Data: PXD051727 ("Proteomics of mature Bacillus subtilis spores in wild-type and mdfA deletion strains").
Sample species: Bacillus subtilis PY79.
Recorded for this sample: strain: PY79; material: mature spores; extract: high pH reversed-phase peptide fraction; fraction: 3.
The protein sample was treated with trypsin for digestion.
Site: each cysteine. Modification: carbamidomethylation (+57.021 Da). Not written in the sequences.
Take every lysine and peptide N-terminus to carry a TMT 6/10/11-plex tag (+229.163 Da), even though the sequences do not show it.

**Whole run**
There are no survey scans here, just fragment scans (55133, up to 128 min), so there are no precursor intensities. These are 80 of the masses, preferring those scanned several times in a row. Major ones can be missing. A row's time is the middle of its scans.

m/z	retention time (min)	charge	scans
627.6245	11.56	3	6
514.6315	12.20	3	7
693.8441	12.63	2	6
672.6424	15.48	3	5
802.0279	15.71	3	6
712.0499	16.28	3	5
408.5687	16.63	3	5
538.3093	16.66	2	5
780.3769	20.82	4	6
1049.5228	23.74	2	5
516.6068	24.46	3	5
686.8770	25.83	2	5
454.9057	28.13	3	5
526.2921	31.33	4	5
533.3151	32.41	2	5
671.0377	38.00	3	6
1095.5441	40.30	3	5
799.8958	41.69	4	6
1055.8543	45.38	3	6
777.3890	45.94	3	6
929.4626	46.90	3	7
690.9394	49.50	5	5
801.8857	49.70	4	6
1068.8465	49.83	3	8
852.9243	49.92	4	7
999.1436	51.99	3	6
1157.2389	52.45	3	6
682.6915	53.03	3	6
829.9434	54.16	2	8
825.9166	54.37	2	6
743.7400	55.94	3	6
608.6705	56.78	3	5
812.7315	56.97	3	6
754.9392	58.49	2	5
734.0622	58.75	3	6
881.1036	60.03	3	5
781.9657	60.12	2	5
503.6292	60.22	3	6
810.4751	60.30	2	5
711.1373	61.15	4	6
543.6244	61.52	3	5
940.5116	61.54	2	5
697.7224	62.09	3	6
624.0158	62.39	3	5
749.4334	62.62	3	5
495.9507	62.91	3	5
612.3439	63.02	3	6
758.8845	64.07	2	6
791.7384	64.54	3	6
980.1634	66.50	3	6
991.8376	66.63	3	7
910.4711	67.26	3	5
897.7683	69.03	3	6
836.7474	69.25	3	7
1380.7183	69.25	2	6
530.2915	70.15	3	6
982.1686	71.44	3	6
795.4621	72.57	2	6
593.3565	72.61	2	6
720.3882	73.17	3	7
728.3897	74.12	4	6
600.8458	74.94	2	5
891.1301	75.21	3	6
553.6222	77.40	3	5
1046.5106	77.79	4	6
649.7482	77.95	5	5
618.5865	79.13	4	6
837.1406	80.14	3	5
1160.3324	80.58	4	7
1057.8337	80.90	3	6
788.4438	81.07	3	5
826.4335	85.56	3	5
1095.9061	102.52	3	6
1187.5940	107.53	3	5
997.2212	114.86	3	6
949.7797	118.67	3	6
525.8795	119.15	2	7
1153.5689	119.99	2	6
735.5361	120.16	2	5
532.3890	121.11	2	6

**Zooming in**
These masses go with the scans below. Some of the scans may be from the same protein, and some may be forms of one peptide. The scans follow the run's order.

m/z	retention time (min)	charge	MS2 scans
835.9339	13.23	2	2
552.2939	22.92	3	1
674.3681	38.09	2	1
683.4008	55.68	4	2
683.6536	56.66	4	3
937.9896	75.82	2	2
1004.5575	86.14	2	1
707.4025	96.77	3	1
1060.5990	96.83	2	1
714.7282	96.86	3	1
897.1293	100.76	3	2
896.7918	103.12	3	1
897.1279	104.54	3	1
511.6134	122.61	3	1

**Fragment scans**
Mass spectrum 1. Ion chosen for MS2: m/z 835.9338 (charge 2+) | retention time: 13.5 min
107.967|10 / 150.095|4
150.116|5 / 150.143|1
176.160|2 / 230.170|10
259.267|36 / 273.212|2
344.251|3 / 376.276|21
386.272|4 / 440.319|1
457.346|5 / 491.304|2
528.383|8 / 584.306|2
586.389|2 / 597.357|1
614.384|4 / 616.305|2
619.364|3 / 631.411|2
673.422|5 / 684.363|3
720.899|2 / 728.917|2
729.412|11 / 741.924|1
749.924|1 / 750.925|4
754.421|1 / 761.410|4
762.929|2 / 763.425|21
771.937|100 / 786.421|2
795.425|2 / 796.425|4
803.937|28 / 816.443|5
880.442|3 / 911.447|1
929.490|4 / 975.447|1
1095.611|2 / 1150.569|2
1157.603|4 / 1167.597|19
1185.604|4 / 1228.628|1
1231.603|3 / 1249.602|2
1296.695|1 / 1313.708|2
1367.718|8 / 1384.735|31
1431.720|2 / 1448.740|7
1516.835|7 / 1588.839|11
Putative IDs:
  RVESM[Oxidation]GM[Oxidation]QDK, 0.90
Explained peaks:
m/z 803.937: precursor-CH4SO++
m/z 376.276: y1
m/z 230.170: intact tag
m/z 457.346: a2
m/z 614.384: b3
m/z 386.272: b1
m/z 1231.603: b9-CH4SO
m/z 619.364: y3
m/z 586.389: a3
m/z 491.304: y2
m/z 597.357: b3-NH3

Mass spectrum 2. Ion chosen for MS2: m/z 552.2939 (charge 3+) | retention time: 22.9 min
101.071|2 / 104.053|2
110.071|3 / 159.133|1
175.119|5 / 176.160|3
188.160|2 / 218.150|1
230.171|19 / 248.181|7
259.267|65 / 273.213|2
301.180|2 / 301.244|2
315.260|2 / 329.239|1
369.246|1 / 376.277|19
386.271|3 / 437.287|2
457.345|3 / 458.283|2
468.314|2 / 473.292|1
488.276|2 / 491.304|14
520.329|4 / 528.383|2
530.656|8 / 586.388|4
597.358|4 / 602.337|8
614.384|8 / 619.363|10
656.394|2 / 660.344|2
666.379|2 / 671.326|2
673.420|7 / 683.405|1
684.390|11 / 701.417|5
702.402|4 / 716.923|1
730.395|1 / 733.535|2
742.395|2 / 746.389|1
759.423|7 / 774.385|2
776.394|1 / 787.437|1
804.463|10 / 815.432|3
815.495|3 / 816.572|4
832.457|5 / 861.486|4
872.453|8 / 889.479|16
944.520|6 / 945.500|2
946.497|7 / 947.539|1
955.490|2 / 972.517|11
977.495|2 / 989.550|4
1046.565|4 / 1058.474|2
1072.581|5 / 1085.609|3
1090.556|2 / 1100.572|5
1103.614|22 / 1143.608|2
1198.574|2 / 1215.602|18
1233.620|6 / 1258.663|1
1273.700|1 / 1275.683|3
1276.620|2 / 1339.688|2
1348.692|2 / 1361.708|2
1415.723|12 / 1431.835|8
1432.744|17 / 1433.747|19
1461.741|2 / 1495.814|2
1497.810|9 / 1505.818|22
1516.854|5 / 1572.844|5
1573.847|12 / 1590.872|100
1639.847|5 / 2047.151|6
Relative to scan 1, this peptide measures about 15.99 Da lighter. Recurring here: that scan's b1, b3, y1, y2 and y3.
Putative IDs:
  RVESMGM[Oxidation]QDK, 0.99
Explained peaks:
m/z 376.277: y1
m/z 230.171: intact tag
m/z 1215.602: b9-CH4SO
m/z 889.479: b6
m/z 491.304: y2
m/z 684.390: b4-NH3
m/z 972.517: b7-CH4SO
m/z 804.463: a5
m/z 619.363: y3
m/z 602.337: y3-NH3
m/z 614.384: b3
m/z 872.453: b6-NH3
m/z 673.420: a4
m/z 759.423: y5-CH4SO
m/z 701.417: b4
m/z 832.457: b5
m/z 1100.572: b8-CH4SO
m/z 597.358: b3-NH3
m/z 586.388: a3
m/z 861.486: a6
m/z 702.402: y4-CH4SO
m/z 457.345: a2
m/z 815.432: b5-NH3
m/z 386.271: b1
m/z 977.495: y7-CH4SO
m/z 301.180: y3-H2O++
m/z 468.314: b2-NH3
m/z 104.053: immonium M
m/z 101.071: immonium Q
m/z 473.292: y2-H2O
m/z 683.405: b4-H2O

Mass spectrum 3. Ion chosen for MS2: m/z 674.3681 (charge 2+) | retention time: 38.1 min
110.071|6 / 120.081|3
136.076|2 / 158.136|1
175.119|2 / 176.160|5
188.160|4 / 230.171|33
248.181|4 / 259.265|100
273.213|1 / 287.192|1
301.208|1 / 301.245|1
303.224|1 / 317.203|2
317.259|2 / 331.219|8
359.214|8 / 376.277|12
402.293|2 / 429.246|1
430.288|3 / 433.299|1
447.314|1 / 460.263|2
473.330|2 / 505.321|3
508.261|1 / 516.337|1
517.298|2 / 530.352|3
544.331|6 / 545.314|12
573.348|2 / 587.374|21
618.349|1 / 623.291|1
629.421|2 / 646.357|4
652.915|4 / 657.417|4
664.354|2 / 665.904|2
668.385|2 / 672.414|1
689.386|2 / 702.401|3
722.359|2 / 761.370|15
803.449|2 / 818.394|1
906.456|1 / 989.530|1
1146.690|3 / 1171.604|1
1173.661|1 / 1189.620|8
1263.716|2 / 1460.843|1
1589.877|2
Putative IDs:
  EWTN[Deamidated]GPGK, 0.99
Explained peaks:
m/z 230.171: intact tag
m/z 587.374: y4
m/z 761.370: b4
m/z 376.277: y1
m/z 331.219: a1
m/z 359.214: b1
m/z 530.352: y3
m/z 702.401: y5
m/z 803.449: y6
m/z 517.298: a2
m/z 433.299: y2
m/z 989.530: y7
m/z 818.394: b5
m/z 618.349: a3

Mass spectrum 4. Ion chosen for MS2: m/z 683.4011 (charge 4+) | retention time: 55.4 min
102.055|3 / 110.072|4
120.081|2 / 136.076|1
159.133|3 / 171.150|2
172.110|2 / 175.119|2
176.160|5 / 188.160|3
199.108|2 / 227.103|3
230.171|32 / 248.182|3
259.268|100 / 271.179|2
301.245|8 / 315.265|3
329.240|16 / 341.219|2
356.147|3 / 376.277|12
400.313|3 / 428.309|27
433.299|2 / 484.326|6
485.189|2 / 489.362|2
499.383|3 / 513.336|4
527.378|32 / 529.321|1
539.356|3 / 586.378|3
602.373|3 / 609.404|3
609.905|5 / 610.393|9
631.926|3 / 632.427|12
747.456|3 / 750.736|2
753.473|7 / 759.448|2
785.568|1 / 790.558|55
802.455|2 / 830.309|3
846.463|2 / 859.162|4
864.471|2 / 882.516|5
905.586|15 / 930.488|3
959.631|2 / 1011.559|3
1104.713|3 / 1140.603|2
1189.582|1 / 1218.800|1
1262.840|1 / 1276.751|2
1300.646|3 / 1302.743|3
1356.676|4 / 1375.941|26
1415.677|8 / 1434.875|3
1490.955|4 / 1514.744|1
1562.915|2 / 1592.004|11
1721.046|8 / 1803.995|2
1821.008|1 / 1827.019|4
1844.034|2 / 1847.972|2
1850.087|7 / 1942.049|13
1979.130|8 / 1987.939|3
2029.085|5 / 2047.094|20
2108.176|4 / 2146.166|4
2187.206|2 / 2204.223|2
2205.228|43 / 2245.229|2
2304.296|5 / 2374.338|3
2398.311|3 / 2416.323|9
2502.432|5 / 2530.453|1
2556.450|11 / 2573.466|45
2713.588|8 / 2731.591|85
Putative IDs:
  VVVPEEEETDIKNGKK, 0.90
Explained peaks:
m/z 790.558: y3
m/z 527.378: b3
m/z 230.171: intact tag
m/z 428.309: b2
m/z 329.240: b1
m/z 376.277: y1
m/z 301.245: a1
m/z 753.473: b5
m/z 882.516: b6
m/z 1356.676: b10
m/z 1827.019: b12
m/z 499.383: a3
m/z 356.147: int PEE
m/z 1011.559: b7
m/z 586.378: int DIK
m/z 400.313: a2
m/z 102.055: immonium E
m/z 2187.206: y13-NH3
m/z 1140.603: b8
m/z 485.189: int PEEE

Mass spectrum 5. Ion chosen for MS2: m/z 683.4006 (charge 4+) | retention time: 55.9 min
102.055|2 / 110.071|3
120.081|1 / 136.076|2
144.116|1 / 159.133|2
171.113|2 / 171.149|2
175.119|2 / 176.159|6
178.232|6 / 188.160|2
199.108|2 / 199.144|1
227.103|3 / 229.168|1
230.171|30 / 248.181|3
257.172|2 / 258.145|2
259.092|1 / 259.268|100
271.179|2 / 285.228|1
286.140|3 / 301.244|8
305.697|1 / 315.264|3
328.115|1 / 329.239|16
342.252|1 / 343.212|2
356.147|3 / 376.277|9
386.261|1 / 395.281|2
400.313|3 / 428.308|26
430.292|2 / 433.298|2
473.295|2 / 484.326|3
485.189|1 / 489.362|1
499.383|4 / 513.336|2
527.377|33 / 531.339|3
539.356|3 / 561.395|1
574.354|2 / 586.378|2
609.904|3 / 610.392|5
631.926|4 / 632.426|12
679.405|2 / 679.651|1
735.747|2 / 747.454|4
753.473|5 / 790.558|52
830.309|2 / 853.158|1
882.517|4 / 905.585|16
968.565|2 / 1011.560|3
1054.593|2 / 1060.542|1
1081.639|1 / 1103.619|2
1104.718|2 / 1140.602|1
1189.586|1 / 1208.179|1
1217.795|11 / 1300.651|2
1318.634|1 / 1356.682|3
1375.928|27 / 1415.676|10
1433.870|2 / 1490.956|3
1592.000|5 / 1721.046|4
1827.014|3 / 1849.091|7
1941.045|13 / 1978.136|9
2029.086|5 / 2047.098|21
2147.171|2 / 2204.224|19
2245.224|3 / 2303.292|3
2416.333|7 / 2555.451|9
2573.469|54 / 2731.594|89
Same precursor as scan 4. Shared peaks include scan 4's b5, b6, b7, b8, b10, b12, y1 and y3.
Putative IDs:
  VVVPEEEETDIKNGKK, 0.90
Explained peaks:
m/z 790.558: y3
m/z 527.377: b3
m/z 230.171: intact tag
m/z 428.308: b2
m/z 2204.224: y13
m/z 329.239: b1
m/z 1941.045: b13
m/z 376.277: y1
m/z 1978.136: y11
m/z 301.244: a1
m/z 1849.091: y10
m/z 753.473: b5
m/z 499.383: a3
m/z 882.517: b6
m/z 2303.292: y14
m/z 356.147: int PEE
m/z 1356.682: b10
m/z 1011.560: b7
m/z 1827.014: b12
m/z 400.313: a2
m/z 102.055: immonium E
m/z 586.378: int DIK
m/z 485.189: int PEEE
m/z 1140.602: b8

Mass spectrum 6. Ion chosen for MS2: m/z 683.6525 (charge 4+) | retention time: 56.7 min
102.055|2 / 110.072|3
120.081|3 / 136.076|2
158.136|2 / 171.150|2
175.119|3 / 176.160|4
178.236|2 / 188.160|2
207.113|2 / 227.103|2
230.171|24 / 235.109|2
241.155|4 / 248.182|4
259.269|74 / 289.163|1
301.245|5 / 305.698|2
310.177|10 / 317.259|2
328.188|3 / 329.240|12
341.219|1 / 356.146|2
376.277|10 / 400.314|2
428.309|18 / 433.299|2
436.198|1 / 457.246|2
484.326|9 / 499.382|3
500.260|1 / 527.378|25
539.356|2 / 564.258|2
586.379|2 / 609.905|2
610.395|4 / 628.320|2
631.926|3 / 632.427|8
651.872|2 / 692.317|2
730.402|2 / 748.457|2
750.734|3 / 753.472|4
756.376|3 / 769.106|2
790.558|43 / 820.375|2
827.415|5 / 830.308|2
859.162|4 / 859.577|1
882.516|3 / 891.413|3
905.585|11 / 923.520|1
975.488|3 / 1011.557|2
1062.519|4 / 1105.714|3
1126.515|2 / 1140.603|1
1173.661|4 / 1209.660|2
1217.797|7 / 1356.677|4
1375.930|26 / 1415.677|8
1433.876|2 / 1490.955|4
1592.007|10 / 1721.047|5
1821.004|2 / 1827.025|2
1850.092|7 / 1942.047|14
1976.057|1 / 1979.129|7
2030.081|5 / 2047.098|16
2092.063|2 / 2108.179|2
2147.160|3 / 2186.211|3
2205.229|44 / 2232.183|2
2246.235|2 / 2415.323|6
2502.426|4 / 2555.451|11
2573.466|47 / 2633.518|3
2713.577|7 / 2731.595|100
Compared with scan 4, the neutral mass is about 1.01 Da heavier. Shared peaks include scan 4's b5, b6, b7, b8, b10, b12, y1 and y3.
Putative IDs:
  VVVPEEEETDIKN[Deamidated]GKK, 0.99
Explained peaks:
m/z 2731.595: precursor
m/z 2205.229: y13
m/z 790.558: y3
m/z 1375.930: y6
m/z 527.378: b3
m/z 230.171: intact tag
m/z 428.309: b2
m/z 1942.047: b13
m/z 329.240: b1
m/z 905.585: y4
m/z 376.277: y1
m/z 1592.007: y8
m/z 1979.129: y11
m/z 1850.092: y10
m/z 301.245: a1
m/z 1721.047: y9
m/z 753.472: b5
m/z 1356.677: b10
m/z 1490.955: y7
m/z 882.516: b6
m/z 631.926: y5++
m/z 499.382: a3
m/z 1827.025: b12
m/z 400.314: a2
m/z 1011.557: b7
m/z 102.055: immonium E
m/z 2108.179: y12
m/z 356.146: int PEE
m/z 586.379: int DIK
m/z 1140.603: b8

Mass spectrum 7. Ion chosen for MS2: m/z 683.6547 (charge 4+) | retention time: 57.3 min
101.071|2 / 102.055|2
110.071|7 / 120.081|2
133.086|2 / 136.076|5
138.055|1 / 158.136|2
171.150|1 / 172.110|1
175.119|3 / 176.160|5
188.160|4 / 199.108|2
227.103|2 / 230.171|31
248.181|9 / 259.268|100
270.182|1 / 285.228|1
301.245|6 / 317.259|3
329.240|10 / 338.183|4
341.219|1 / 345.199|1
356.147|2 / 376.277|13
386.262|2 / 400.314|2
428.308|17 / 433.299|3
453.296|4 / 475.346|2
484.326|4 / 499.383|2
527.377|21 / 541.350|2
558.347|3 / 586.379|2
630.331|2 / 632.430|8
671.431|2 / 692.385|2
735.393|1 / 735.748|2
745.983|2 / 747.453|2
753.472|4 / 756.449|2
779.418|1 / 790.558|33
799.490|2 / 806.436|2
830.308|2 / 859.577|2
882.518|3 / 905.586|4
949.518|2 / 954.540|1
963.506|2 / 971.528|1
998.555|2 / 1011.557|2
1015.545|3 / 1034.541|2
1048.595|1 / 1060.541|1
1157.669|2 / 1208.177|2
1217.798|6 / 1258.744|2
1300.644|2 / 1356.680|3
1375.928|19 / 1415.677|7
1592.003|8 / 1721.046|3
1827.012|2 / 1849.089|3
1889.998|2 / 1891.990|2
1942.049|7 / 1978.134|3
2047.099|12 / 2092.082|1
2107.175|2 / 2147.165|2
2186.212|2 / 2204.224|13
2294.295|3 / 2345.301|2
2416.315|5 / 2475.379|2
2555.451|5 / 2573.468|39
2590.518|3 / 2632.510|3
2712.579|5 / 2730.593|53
The same precursor as scan 6. The peaks in common include that scan's b12, b13, y1, y3, y4, y6, y8 and y9.
Putative IDs:
  VVVPEEEETDIKN[Deamidated]GKK, 0.99
Explained peaks:
m/z 790.558: y3
m/z 230.171: intact tag
m/z 527.377: b3
m/z 1375.928: y6
m/z 428.308: b2
m/z 376.277: y1
m/z 329.240: b1
m/z 1592.003: y8
m/z 1942.049: b13
m/z 301.245: a1
m/z 905.586: y4
m/z 453.296: y4++
m/z 753.472: b5
m/z 882.518: b6
m/z 1356.680: b10
m/z 1721.046: y9
m/z 499.383: a3
m/z 102.055: immonium E
m/z 1011.557: b7
m/z 356.147: int PEE
m/z 1827.012: b12
m/z 735.748: y13+++
m/z 745.983: y7++
m/z 400.314: a2
m/z 586.379: int DIK
m/z 971.528: b13++

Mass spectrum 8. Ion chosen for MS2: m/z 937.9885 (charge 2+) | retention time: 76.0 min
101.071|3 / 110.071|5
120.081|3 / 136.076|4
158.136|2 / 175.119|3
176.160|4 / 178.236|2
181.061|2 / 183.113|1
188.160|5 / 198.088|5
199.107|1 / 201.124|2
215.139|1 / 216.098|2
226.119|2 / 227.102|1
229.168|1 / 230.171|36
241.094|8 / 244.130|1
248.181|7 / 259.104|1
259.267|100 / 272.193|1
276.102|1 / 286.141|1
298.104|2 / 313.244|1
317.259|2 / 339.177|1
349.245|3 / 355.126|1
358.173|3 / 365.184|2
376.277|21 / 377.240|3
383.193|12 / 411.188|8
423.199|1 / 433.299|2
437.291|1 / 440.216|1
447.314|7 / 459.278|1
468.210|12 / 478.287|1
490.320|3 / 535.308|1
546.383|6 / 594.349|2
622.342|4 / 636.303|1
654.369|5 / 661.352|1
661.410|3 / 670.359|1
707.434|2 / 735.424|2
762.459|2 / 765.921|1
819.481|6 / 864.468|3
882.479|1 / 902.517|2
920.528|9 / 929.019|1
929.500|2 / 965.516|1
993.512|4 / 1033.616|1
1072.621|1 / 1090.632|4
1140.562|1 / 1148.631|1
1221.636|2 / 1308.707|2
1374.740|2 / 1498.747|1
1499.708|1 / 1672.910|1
Putative IDs:
  FTGSIEEIDYDK, 0.99
Explained peaks:
m/z 230.171: intact tag
m/z 376.277: y1
m/z 654.369: y3
m/z 622.342: b4
m/z 136.076: immonium Y
m/z 993.512: b7
m/z 864.468: b6
m/z 377.240: b1
m/z 120.081: immonium F
m/z 349.245: a1
m/z 594.349: a4
m/z 735.424: b5
m/z 707.434: a5
m/z 882.479: y5
m/z 1140.562: y7
m/z 535.308: b3
m/z 478.287: b2
m/z 1499.708: b11
m/z 1498.747: y11
m/z 965.516: a7

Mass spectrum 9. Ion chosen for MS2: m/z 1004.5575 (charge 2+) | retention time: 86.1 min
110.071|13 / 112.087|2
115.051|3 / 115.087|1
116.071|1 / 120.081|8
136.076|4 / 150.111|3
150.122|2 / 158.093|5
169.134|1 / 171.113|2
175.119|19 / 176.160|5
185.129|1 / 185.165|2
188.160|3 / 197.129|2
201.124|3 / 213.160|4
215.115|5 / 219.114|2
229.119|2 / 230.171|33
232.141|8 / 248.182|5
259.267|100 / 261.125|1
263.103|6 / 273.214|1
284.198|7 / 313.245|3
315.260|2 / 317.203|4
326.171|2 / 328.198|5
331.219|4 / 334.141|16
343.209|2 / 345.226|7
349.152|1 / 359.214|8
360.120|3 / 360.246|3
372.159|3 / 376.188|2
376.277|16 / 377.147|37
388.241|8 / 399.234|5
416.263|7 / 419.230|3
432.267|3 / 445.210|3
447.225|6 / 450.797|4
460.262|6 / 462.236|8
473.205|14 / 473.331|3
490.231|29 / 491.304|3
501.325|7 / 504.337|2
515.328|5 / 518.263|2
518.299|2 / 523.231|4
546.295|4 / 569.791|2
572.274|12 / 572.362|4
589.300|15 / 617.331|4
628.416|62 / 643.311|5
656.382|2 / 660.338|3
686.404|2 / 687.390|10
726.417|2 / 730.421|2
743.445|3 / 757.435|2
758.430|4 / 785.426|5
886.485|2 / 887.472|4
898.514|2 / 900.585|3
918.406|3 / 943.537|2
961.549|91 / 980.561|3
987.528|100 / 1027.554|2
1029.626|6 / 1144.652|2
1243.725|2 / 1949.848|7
Putative IDs:
  ETPVELEFTQIDK via the M+1 peak, 0.65
Explained peaks:
m/z 230.171: intact tag
m/z 376.277: y1
m/z 359.214: b1
m/z 120.081: immonium F
m/z 460.262: b2
m/z 785.426: b5
m/z 331.219: a1
m/z 980.561: y6
m/z 432.267: a2
m/z 491.304: y2
m/z 656.382: b4
m/z 1027.554: b7
m/z 757.435: a5
m/z 898.514: b6

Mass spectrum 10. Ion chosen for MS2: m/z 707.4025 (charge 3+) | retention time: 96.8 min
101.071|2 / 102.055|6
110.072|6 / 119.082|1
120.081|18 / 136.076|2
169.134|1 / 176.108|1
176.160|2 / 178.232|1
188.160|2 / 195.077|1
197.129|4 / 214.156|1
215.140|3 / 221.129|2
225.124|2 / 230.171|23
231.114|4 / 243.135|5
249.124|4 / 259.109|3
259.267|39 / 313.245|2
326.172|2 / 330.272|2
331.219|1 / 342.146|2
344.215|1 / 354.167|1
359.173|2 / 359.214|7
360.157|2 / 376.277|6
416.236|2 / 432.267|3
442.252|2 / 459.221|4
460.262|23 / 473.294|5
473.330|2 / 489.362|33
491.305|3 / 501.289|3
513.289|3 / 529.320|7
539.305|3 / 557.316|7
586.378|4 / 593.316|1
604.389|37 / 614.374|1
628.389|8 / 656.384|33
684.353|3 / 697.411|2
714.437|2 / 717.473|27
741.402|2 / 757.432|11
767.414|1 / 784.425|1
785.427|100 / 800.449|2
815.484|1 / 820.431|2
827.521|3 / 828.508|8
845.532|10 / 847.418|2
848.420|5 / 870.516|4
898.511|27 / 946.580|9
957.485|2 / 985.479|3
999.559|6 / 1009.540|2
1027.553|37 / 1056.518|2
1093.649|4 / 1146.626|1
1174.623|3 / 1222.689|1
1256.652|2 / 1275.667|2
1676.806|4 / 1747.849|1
Putative IDs:
  ETPVELEFTQIDKL, 0.99
Explained peaks:
m/z 785.427: b5
m/z 1027.553: b7
m/z 604.389: y3
m/z 489.362: y2
m/z 656.384: b4
m/z 898.511: b6
m/z 717.473: y4
m/z 230.171: intact tag
m/z 460.262: b2
m/z 120.081: immonium F
m/z 757.432: a5
m/z 845.532: y5
m/z 946.580: y6
m/z 628.389: a4
m/z 828.508: y5-NH3
m/z 529.320: a3
m/z 557.316: b3
m/z 359.214: b1
m/z 102.055: immonium E
m/z 999.559: a7
m/z 243.135: int EL
m/z 473.294: int DK
m/z 249.124: int FT
m/z 1093.649: y7
m/z 197.129: int PV
m/z 231.114: int FT-H2O
m/z 870.516: a6
m/z 586.378: y3-H2O
m/z 827.521: y5-H2O
m/z 1174.623: b8
m/z 215.140: int EL-CO
m/z 539.305: b3-H2O
m/z 432.267: a2
m/z 221.129: int FT-CO
m/z 326.172: int PVE
m/z 225.124: int EL-H2O
m/z 442.252: b2-H2O
m/z 101.071: immonium Q
m/z 714.437: int QIDK
m/z 1275.667: b9
m/z 1009.540: b7-H2O
m/z 767.414: b5-H2O
m/z 331.219: a1
m/z 1222.689: y8
m/z 169.134: int PV-CO
m/z 1146.626: a8

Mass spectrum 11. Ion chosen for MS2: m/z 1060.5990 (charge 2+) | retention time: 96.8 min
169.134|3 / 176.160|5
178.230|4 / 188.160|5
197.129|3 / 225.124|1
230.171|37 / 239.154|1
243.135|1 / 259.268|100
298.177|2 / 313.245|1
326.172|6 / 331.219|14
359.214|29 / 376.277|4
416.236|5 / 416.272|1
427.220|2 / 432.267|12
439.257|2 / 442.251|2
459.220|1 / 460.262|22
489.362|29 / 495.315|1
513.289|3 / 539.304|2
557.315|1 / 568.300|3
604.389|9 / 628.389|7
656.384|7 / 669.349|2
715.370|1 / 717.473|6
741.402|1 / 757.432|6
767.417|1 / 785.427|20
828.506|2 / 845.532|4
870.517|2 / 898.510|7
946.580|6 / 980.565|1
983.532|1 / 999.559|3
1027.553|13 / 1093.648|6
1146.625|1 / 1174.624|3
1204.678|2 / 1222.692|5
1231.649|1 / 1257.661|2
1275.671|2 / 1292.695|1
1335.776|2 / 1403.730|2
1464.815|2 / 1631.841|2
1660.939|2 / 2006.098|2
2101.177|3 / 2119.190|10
Same neutral mass as scan 10, in a different charge state and at about the same time. Shared peaks include scan 10's b9, y2, y3, y4, y5, y6, y7 and y8.
Putative IDs:
  ETPVELEFTQIDKL, 0.99
Explained peaks:
m/z 230.171: intact tag
m/z 359.214: b1
m/z 489.362: y2
m/z 460.262: b2
m/z 785.427: b5
m/z 331.219: a1
m/z 1027.553: b7
m/z 432.267: a2
m/z 604.389: y3
m/z 656.384: b4
m/z 898.510: b6
m/z 628.389: a4
m/z 1093.648: y7
m/z 326.172: int PVE
m/z 757.432: a5
m/z 946.580: y6
m/z 717.473: y4
m/z 1222.692: y8
m/z 845.532: y5
m/z 169.134: int PV-CO
m/z 1174.624: b8
m/z 197.129: int PV
m/z 999.559: a7
m/z 568.300: int PVELE
m/z 539.304: b3-H2O
m/z 439.257: int PVEL
m/z 1335.776: y9
m/z 1464.815: y10
m/z 427.220: int TPVE
m/z 828.506: y5-NH3
m/z 1403.730: b10
m/z 442.251: b2-H2O
m/z 1257.661: b9-H2O
m/z 1204.678: y8-H2O
m/z 1631.841: b12
m/z 870.517: a6
m/z 1275.671: b9
m/z 298.177: int TPV
m/z 1660.939: y12
m/z 557.315: b3
m/z 243.135: int EL
m/z 715.370: int PVELEF
m/z 1146.625: a8
m/z 767.417: b5-H2O
m/z 225.124: int EL-H2O

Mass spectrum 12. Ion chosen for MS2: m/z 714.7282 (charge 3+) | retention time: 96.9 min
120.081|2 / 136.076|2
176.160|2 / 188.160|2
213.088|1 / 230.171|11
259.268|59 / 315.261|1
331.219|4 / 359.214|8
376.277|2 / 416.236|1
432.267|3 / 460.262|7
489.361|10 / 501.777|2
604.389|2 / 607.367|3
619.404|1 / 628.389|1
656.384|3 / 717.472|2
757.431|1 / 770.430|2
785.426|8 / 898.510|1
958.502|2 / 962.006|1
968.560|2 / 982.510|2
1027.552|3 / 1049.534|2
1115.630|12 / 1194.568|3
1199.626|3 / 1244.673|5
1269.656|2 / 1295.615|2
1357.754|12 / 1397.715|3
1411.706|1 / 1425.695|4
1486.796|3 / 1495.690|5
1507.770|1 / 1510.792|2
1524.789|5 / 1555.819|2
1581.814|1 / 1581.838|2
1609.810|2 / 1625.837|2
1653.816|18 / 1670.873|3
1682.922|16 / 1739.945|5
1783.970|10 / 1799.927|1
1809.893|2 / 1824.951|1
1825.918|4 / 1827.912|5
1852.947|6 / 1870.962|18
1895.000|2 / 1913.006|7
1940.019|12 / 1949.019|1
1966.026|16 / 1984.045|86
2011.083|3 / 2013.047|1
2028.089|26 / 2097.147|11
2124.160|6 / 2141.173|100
Putative IDs: no reliable match

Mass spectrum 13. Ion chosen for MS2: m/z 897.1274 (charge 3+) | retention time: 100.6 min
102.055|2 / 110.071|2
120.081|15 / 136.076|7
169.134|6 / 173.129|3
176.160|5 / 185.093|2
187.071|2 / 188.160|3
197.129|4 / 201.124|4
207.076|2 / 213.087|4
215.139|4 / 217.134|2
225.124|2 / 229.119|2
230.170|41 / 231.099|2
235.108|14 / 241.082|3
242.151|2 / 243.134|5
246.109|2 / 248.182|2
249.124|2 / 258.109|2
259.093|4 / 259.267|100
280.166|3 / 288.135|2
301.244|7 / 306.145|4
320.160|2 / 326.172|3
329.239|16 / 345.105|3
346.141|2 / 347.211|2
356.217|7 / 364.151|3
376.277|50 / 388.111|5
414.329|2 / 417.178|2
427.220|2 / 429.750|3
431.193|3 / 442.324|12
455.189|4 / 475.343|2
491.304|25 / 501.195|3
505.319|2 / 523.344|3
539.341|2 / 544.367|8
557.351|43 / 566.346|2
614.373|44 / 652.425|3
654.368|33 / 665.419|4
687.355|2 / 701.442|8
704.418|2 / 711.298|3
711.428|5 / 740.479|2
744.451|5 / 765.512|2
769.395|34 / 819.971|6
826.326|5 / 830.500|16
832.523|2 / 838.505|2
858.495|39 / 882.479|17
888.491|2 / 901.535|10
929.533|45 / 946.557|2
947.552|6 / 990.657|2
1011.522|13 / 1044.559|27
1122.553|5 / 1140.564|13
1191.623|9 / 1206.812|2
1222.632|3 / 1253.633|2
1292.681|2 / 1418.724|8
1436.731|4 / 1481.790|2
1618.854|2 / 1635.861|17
Relative to scan 8, the neutral mass is about 814.40 Da heavier. The peaks in common include scan 8's y1, y3, y5 and y7. Shifted by that mass: scan 8's b1 to 1191.623 (b9 here), b2 to 1292.681 (b10 here), b4 to 1436.731 (b12 here).
Putative IDs:
  VIDGPFAN[Deamidated]FTGSIEEIDYDK, 0.99
Explained peaks:
m/z 376.277: y1
m/z 929.533: b7
m/z 614.373: b4
m/z 557.351: b3
m/z 230.170: intact tag
m/z 858.495: b6
m/z 769.395: y4
m/z 654.368: y3
m/z 1044.559: b8
m/z 491.304: y2
m/z 882.479: y5
m/z 329.239: b1
m/z 830.500: a6
m/z 120.081: immonium F
m/z 1140.564: y7
m/z 1011.522: y6
m/z 442.324: b2
m/z 901.535: a7
m/z 1191.623: b9
m/z 1418.724: b12-H2O
m/z 301.244: a1
m/z 136.076: immonium Y
m/z 711.428: b5
m/z 243.134: int IE
m/z 1122.553: y7-H2O
m/z 1436.731: b12
m/z 215.139: int IE-CO
m/z 259.093: int EE
m/z 201.124: int SI
m/z 306.145: int FTG
m/z 173.129: int SI-CO
m/z 241.082: int EE-H2O
m/z 431.193: int PFAN[Deamidated]
m/z 364.151: int N[Deamidated]FT
m/z 539.341: b3-H2O
m/z 346.141: int N[Deamidated]FT-H2O
m/z 229.119: int ID
m/z 102.055: immonium E
m/z 1292.681: b10
m/z 288.135: int FTG-H2O
m/z 231.099: int EE-CO
m/z 225.124: int IE-H2O
m/z 414.329: a2
m/z 249.124: int FT
m/z 246.109: int TGS
m/z 417.178: int DGPF
m/z 187.071: int AN[Deamidated]

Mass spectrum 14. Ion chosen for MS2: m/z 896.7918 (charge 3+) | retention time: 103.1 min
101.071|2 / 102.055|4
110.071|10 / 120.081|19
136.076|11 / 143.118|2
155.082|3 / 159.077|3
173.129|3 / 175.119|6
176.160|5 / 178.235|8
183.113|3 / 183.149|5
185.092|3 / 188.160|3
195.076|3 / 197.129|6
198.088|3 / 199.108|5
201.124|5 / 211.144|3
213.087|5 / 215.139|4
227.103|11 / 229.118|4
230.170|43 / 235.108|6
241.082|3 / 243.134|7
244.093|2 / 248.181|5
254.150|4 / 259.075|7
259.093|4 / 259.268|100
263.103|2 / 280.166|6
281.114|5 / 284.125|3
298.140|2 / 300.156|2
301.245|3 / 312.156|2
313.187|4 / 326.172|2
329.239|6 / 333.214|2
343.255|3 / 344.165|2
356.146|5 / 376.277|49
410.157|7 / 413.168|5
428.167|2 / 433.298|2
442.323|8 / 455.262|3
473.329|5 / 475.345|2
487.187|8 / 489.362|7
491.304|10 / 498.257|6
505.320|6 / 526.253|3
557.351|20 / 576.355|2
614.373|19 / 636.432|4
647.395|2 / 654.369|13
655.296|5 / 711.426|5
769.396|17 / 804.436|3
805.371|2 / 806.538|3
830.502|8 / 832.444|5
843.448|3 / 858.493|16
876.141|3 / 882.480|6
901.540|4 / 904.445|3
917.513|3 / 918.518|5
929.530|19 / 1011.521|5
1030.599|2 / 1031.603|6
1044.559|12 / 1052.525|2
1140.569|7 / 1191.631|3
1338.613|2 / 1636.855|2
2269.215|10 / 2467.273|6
Against scan 13, the neutral mass is about 1.01 Da lighter. Recurring here: that scan's b7, y1, y2, y3, y4, y5, y6 and y7.
Putative IDs:
  VIDGPFANFTGSIEEIDYDK, 0.90
Explained peaks:
m/z 376.277: y1
m/z 230.170: intact tag
m/z 557.351: b3
m/z 120.081: immonium F
m/z 929.530: b7
m/z 614.373: b4
m/z 769.396: y4
m/z 858.493: b6
m/z 654.369: y3
m/z 136.076: immonium Y
m/z 491.304: y2
m/z 442.323: b2
m/z 830.502: a6
m/z 1140.569: y7
m/z 882.480: y5
m/z 329.239: b1
m/z 1011.521: y6
m/z 711.426: b5
m/z 901.540: a7
m/z 102.055: immonium E
m/z 301.245: a1

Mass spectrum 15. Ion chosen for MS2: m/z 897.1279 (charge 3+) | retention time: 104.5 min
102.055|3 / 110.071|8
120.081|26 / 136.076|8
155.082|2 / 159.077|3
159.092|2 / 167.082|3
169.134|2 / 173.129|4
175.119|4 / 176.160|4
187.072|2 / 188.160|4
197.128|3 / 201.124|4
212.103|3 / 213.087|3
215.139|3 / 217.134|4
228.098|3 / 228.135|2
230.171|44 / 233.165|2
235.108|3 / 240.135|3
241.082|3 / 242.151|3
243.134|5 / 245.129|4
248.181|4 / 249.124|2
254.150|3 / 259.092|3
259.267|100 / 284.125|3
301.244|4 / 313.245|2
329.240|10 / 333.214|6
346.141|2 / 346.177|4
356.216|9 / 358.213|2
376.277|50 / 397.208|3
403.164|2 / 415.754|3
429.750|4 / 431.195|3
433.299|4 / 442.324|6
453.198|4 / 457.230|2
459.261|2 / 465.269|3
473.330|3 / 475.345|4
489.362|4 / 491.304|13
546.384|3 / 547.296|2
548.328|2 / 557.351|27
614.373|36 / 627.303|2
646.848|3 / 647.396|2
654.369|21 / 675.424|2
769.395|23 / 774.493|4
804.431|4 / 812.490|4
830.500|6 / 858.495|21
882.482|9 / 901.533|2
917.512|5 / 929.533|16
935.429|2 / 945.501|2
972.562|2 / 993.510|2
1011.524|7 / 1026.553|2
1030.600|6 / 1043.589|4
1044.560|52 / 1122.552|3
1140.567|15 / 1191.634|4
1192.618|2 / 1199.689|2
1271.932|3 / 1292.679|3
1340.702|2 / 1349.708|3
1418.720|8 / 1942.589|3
Same precursor as scan 13, but 4 min later. Shared peaks include that scan's b10, y1, y2, y3, y4, y5, y6 and y7.
Putative IDs:
  VIDGPFAN[Deamidated]FTGSIEEIDYDK, 0.99
Explained peaks:
m/z 1044.560: b8
m/z 376.277: y1
m/z 230.171: intact tag
m/z 614.373: b4
m/z 557.351: b3
m/z 120.081: immonium F
m/z 769.395: y4
m/z 654.369: y3
m/z 858.495: b6
m/z 929.533: b7
m/z 1140.567: y7
m/z 491.304: y2
m/z 329.240: b1
m/z 882.482: y5
m/z 136.076: immonium Y
m/z 1418.720: b12-H2O
m/z 1011.524: y6
m/z 830.500: a6
m/z 442.324: b2
m/z 243.134: int IE
m/z 1191.634: b9
m/z 217.134: int PF-CO
m/z 245.129: int PF
m/z 173.129: int SI-CO
m/z 301.244: a1
m/z 201.124: int SI
m/z 215.139: int IE-CO
m/z 1349.708: b11
m/z 1292.679: b10
m/z 259.092: int EE
m/z 1122.552: y7-H2O
m/z 241.082: int EE-H2O
m/z 102.055: immonium E
m/z 159.077: int TG
m/z 431.195: int PFAN[Deamidated]
m/z 249.124: int FT
m/z 901.533: a7
m/z 993.510: y6-H2O
m/z 187.072: int AN[Deamidated]
m/z 155.082: int GP
m/z 1026.553: b8-H2O

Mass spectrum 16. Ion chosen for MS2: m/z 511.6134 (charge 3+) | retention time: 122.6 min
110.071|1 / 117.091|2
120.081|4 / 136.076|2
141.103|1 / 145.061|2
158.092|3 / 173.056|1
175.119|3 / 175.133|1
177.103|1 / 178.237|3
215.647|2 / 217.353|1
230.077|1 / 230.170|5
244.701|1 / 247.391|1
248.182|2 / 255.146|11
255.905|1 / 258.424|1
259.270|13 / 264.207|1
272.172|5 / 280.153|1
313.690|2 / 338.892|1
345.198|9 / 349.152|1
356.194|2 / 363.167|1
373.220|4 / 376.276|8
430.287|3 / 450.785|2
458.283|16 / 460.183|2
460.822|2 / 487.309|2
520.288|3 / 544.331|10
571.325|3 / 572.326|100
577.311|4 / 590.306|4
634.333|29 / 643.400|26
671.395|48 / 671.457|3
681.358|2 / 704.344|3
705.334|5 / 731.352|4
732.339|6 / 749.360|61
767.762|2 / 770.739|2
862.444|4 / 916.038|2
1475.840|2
Putative IDs: unknown

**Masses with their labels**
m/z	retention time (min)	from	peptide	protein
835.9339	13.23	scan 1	RVESM[Oxidation]GM[Oxidation]QDK	nusG
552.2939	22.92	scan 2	RVESMGM[Oxidation]QDK	nusG
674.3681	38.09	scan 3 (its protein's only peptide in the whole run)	EWTN[Deamidated]GPGK	yxlJ (rests on one peptide)
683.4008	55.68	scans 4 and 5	VVVPEEEETDIKNGKK	nusG
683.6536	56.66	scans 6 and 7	VVVPEEEETDIKN[Deamidated]GKK	nusG
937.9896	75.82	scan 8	FTGSIEEIDYDK	nusG
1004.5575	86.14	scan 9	ETPVELEFTQIDK via the M+1 peak (uncertain)	nusG, if the peptide is right
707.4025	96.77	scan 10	ETPVELEFTQIDKL	nusG
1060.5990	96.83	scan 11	ETPVELEFTQIDKL	nusG
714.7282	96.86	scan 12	no label	-
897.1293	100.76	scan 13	VIDGPFAN[Deamidated]FTGSIEEIDYDK	nusG
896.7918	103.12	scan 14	VIDGPFANFTGSIEEIDYDK	nusG
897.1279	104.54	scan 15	VIDGPFAN[Deamidated]FTGSIEEIDYDK	nusG
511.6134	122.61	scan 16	no label	-

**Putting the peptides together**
- Scans 1, 2, 4, 5, 6, 7, 8, 10, 11, 13, 14 and 15: 5 peptides of Transcription termination/antitermination protein NusG (nusG, Q06795). These scans cover residues 25-34, 38-53, 132-151 and 164-177 of its 177 residues. Scan 9 may belong here too.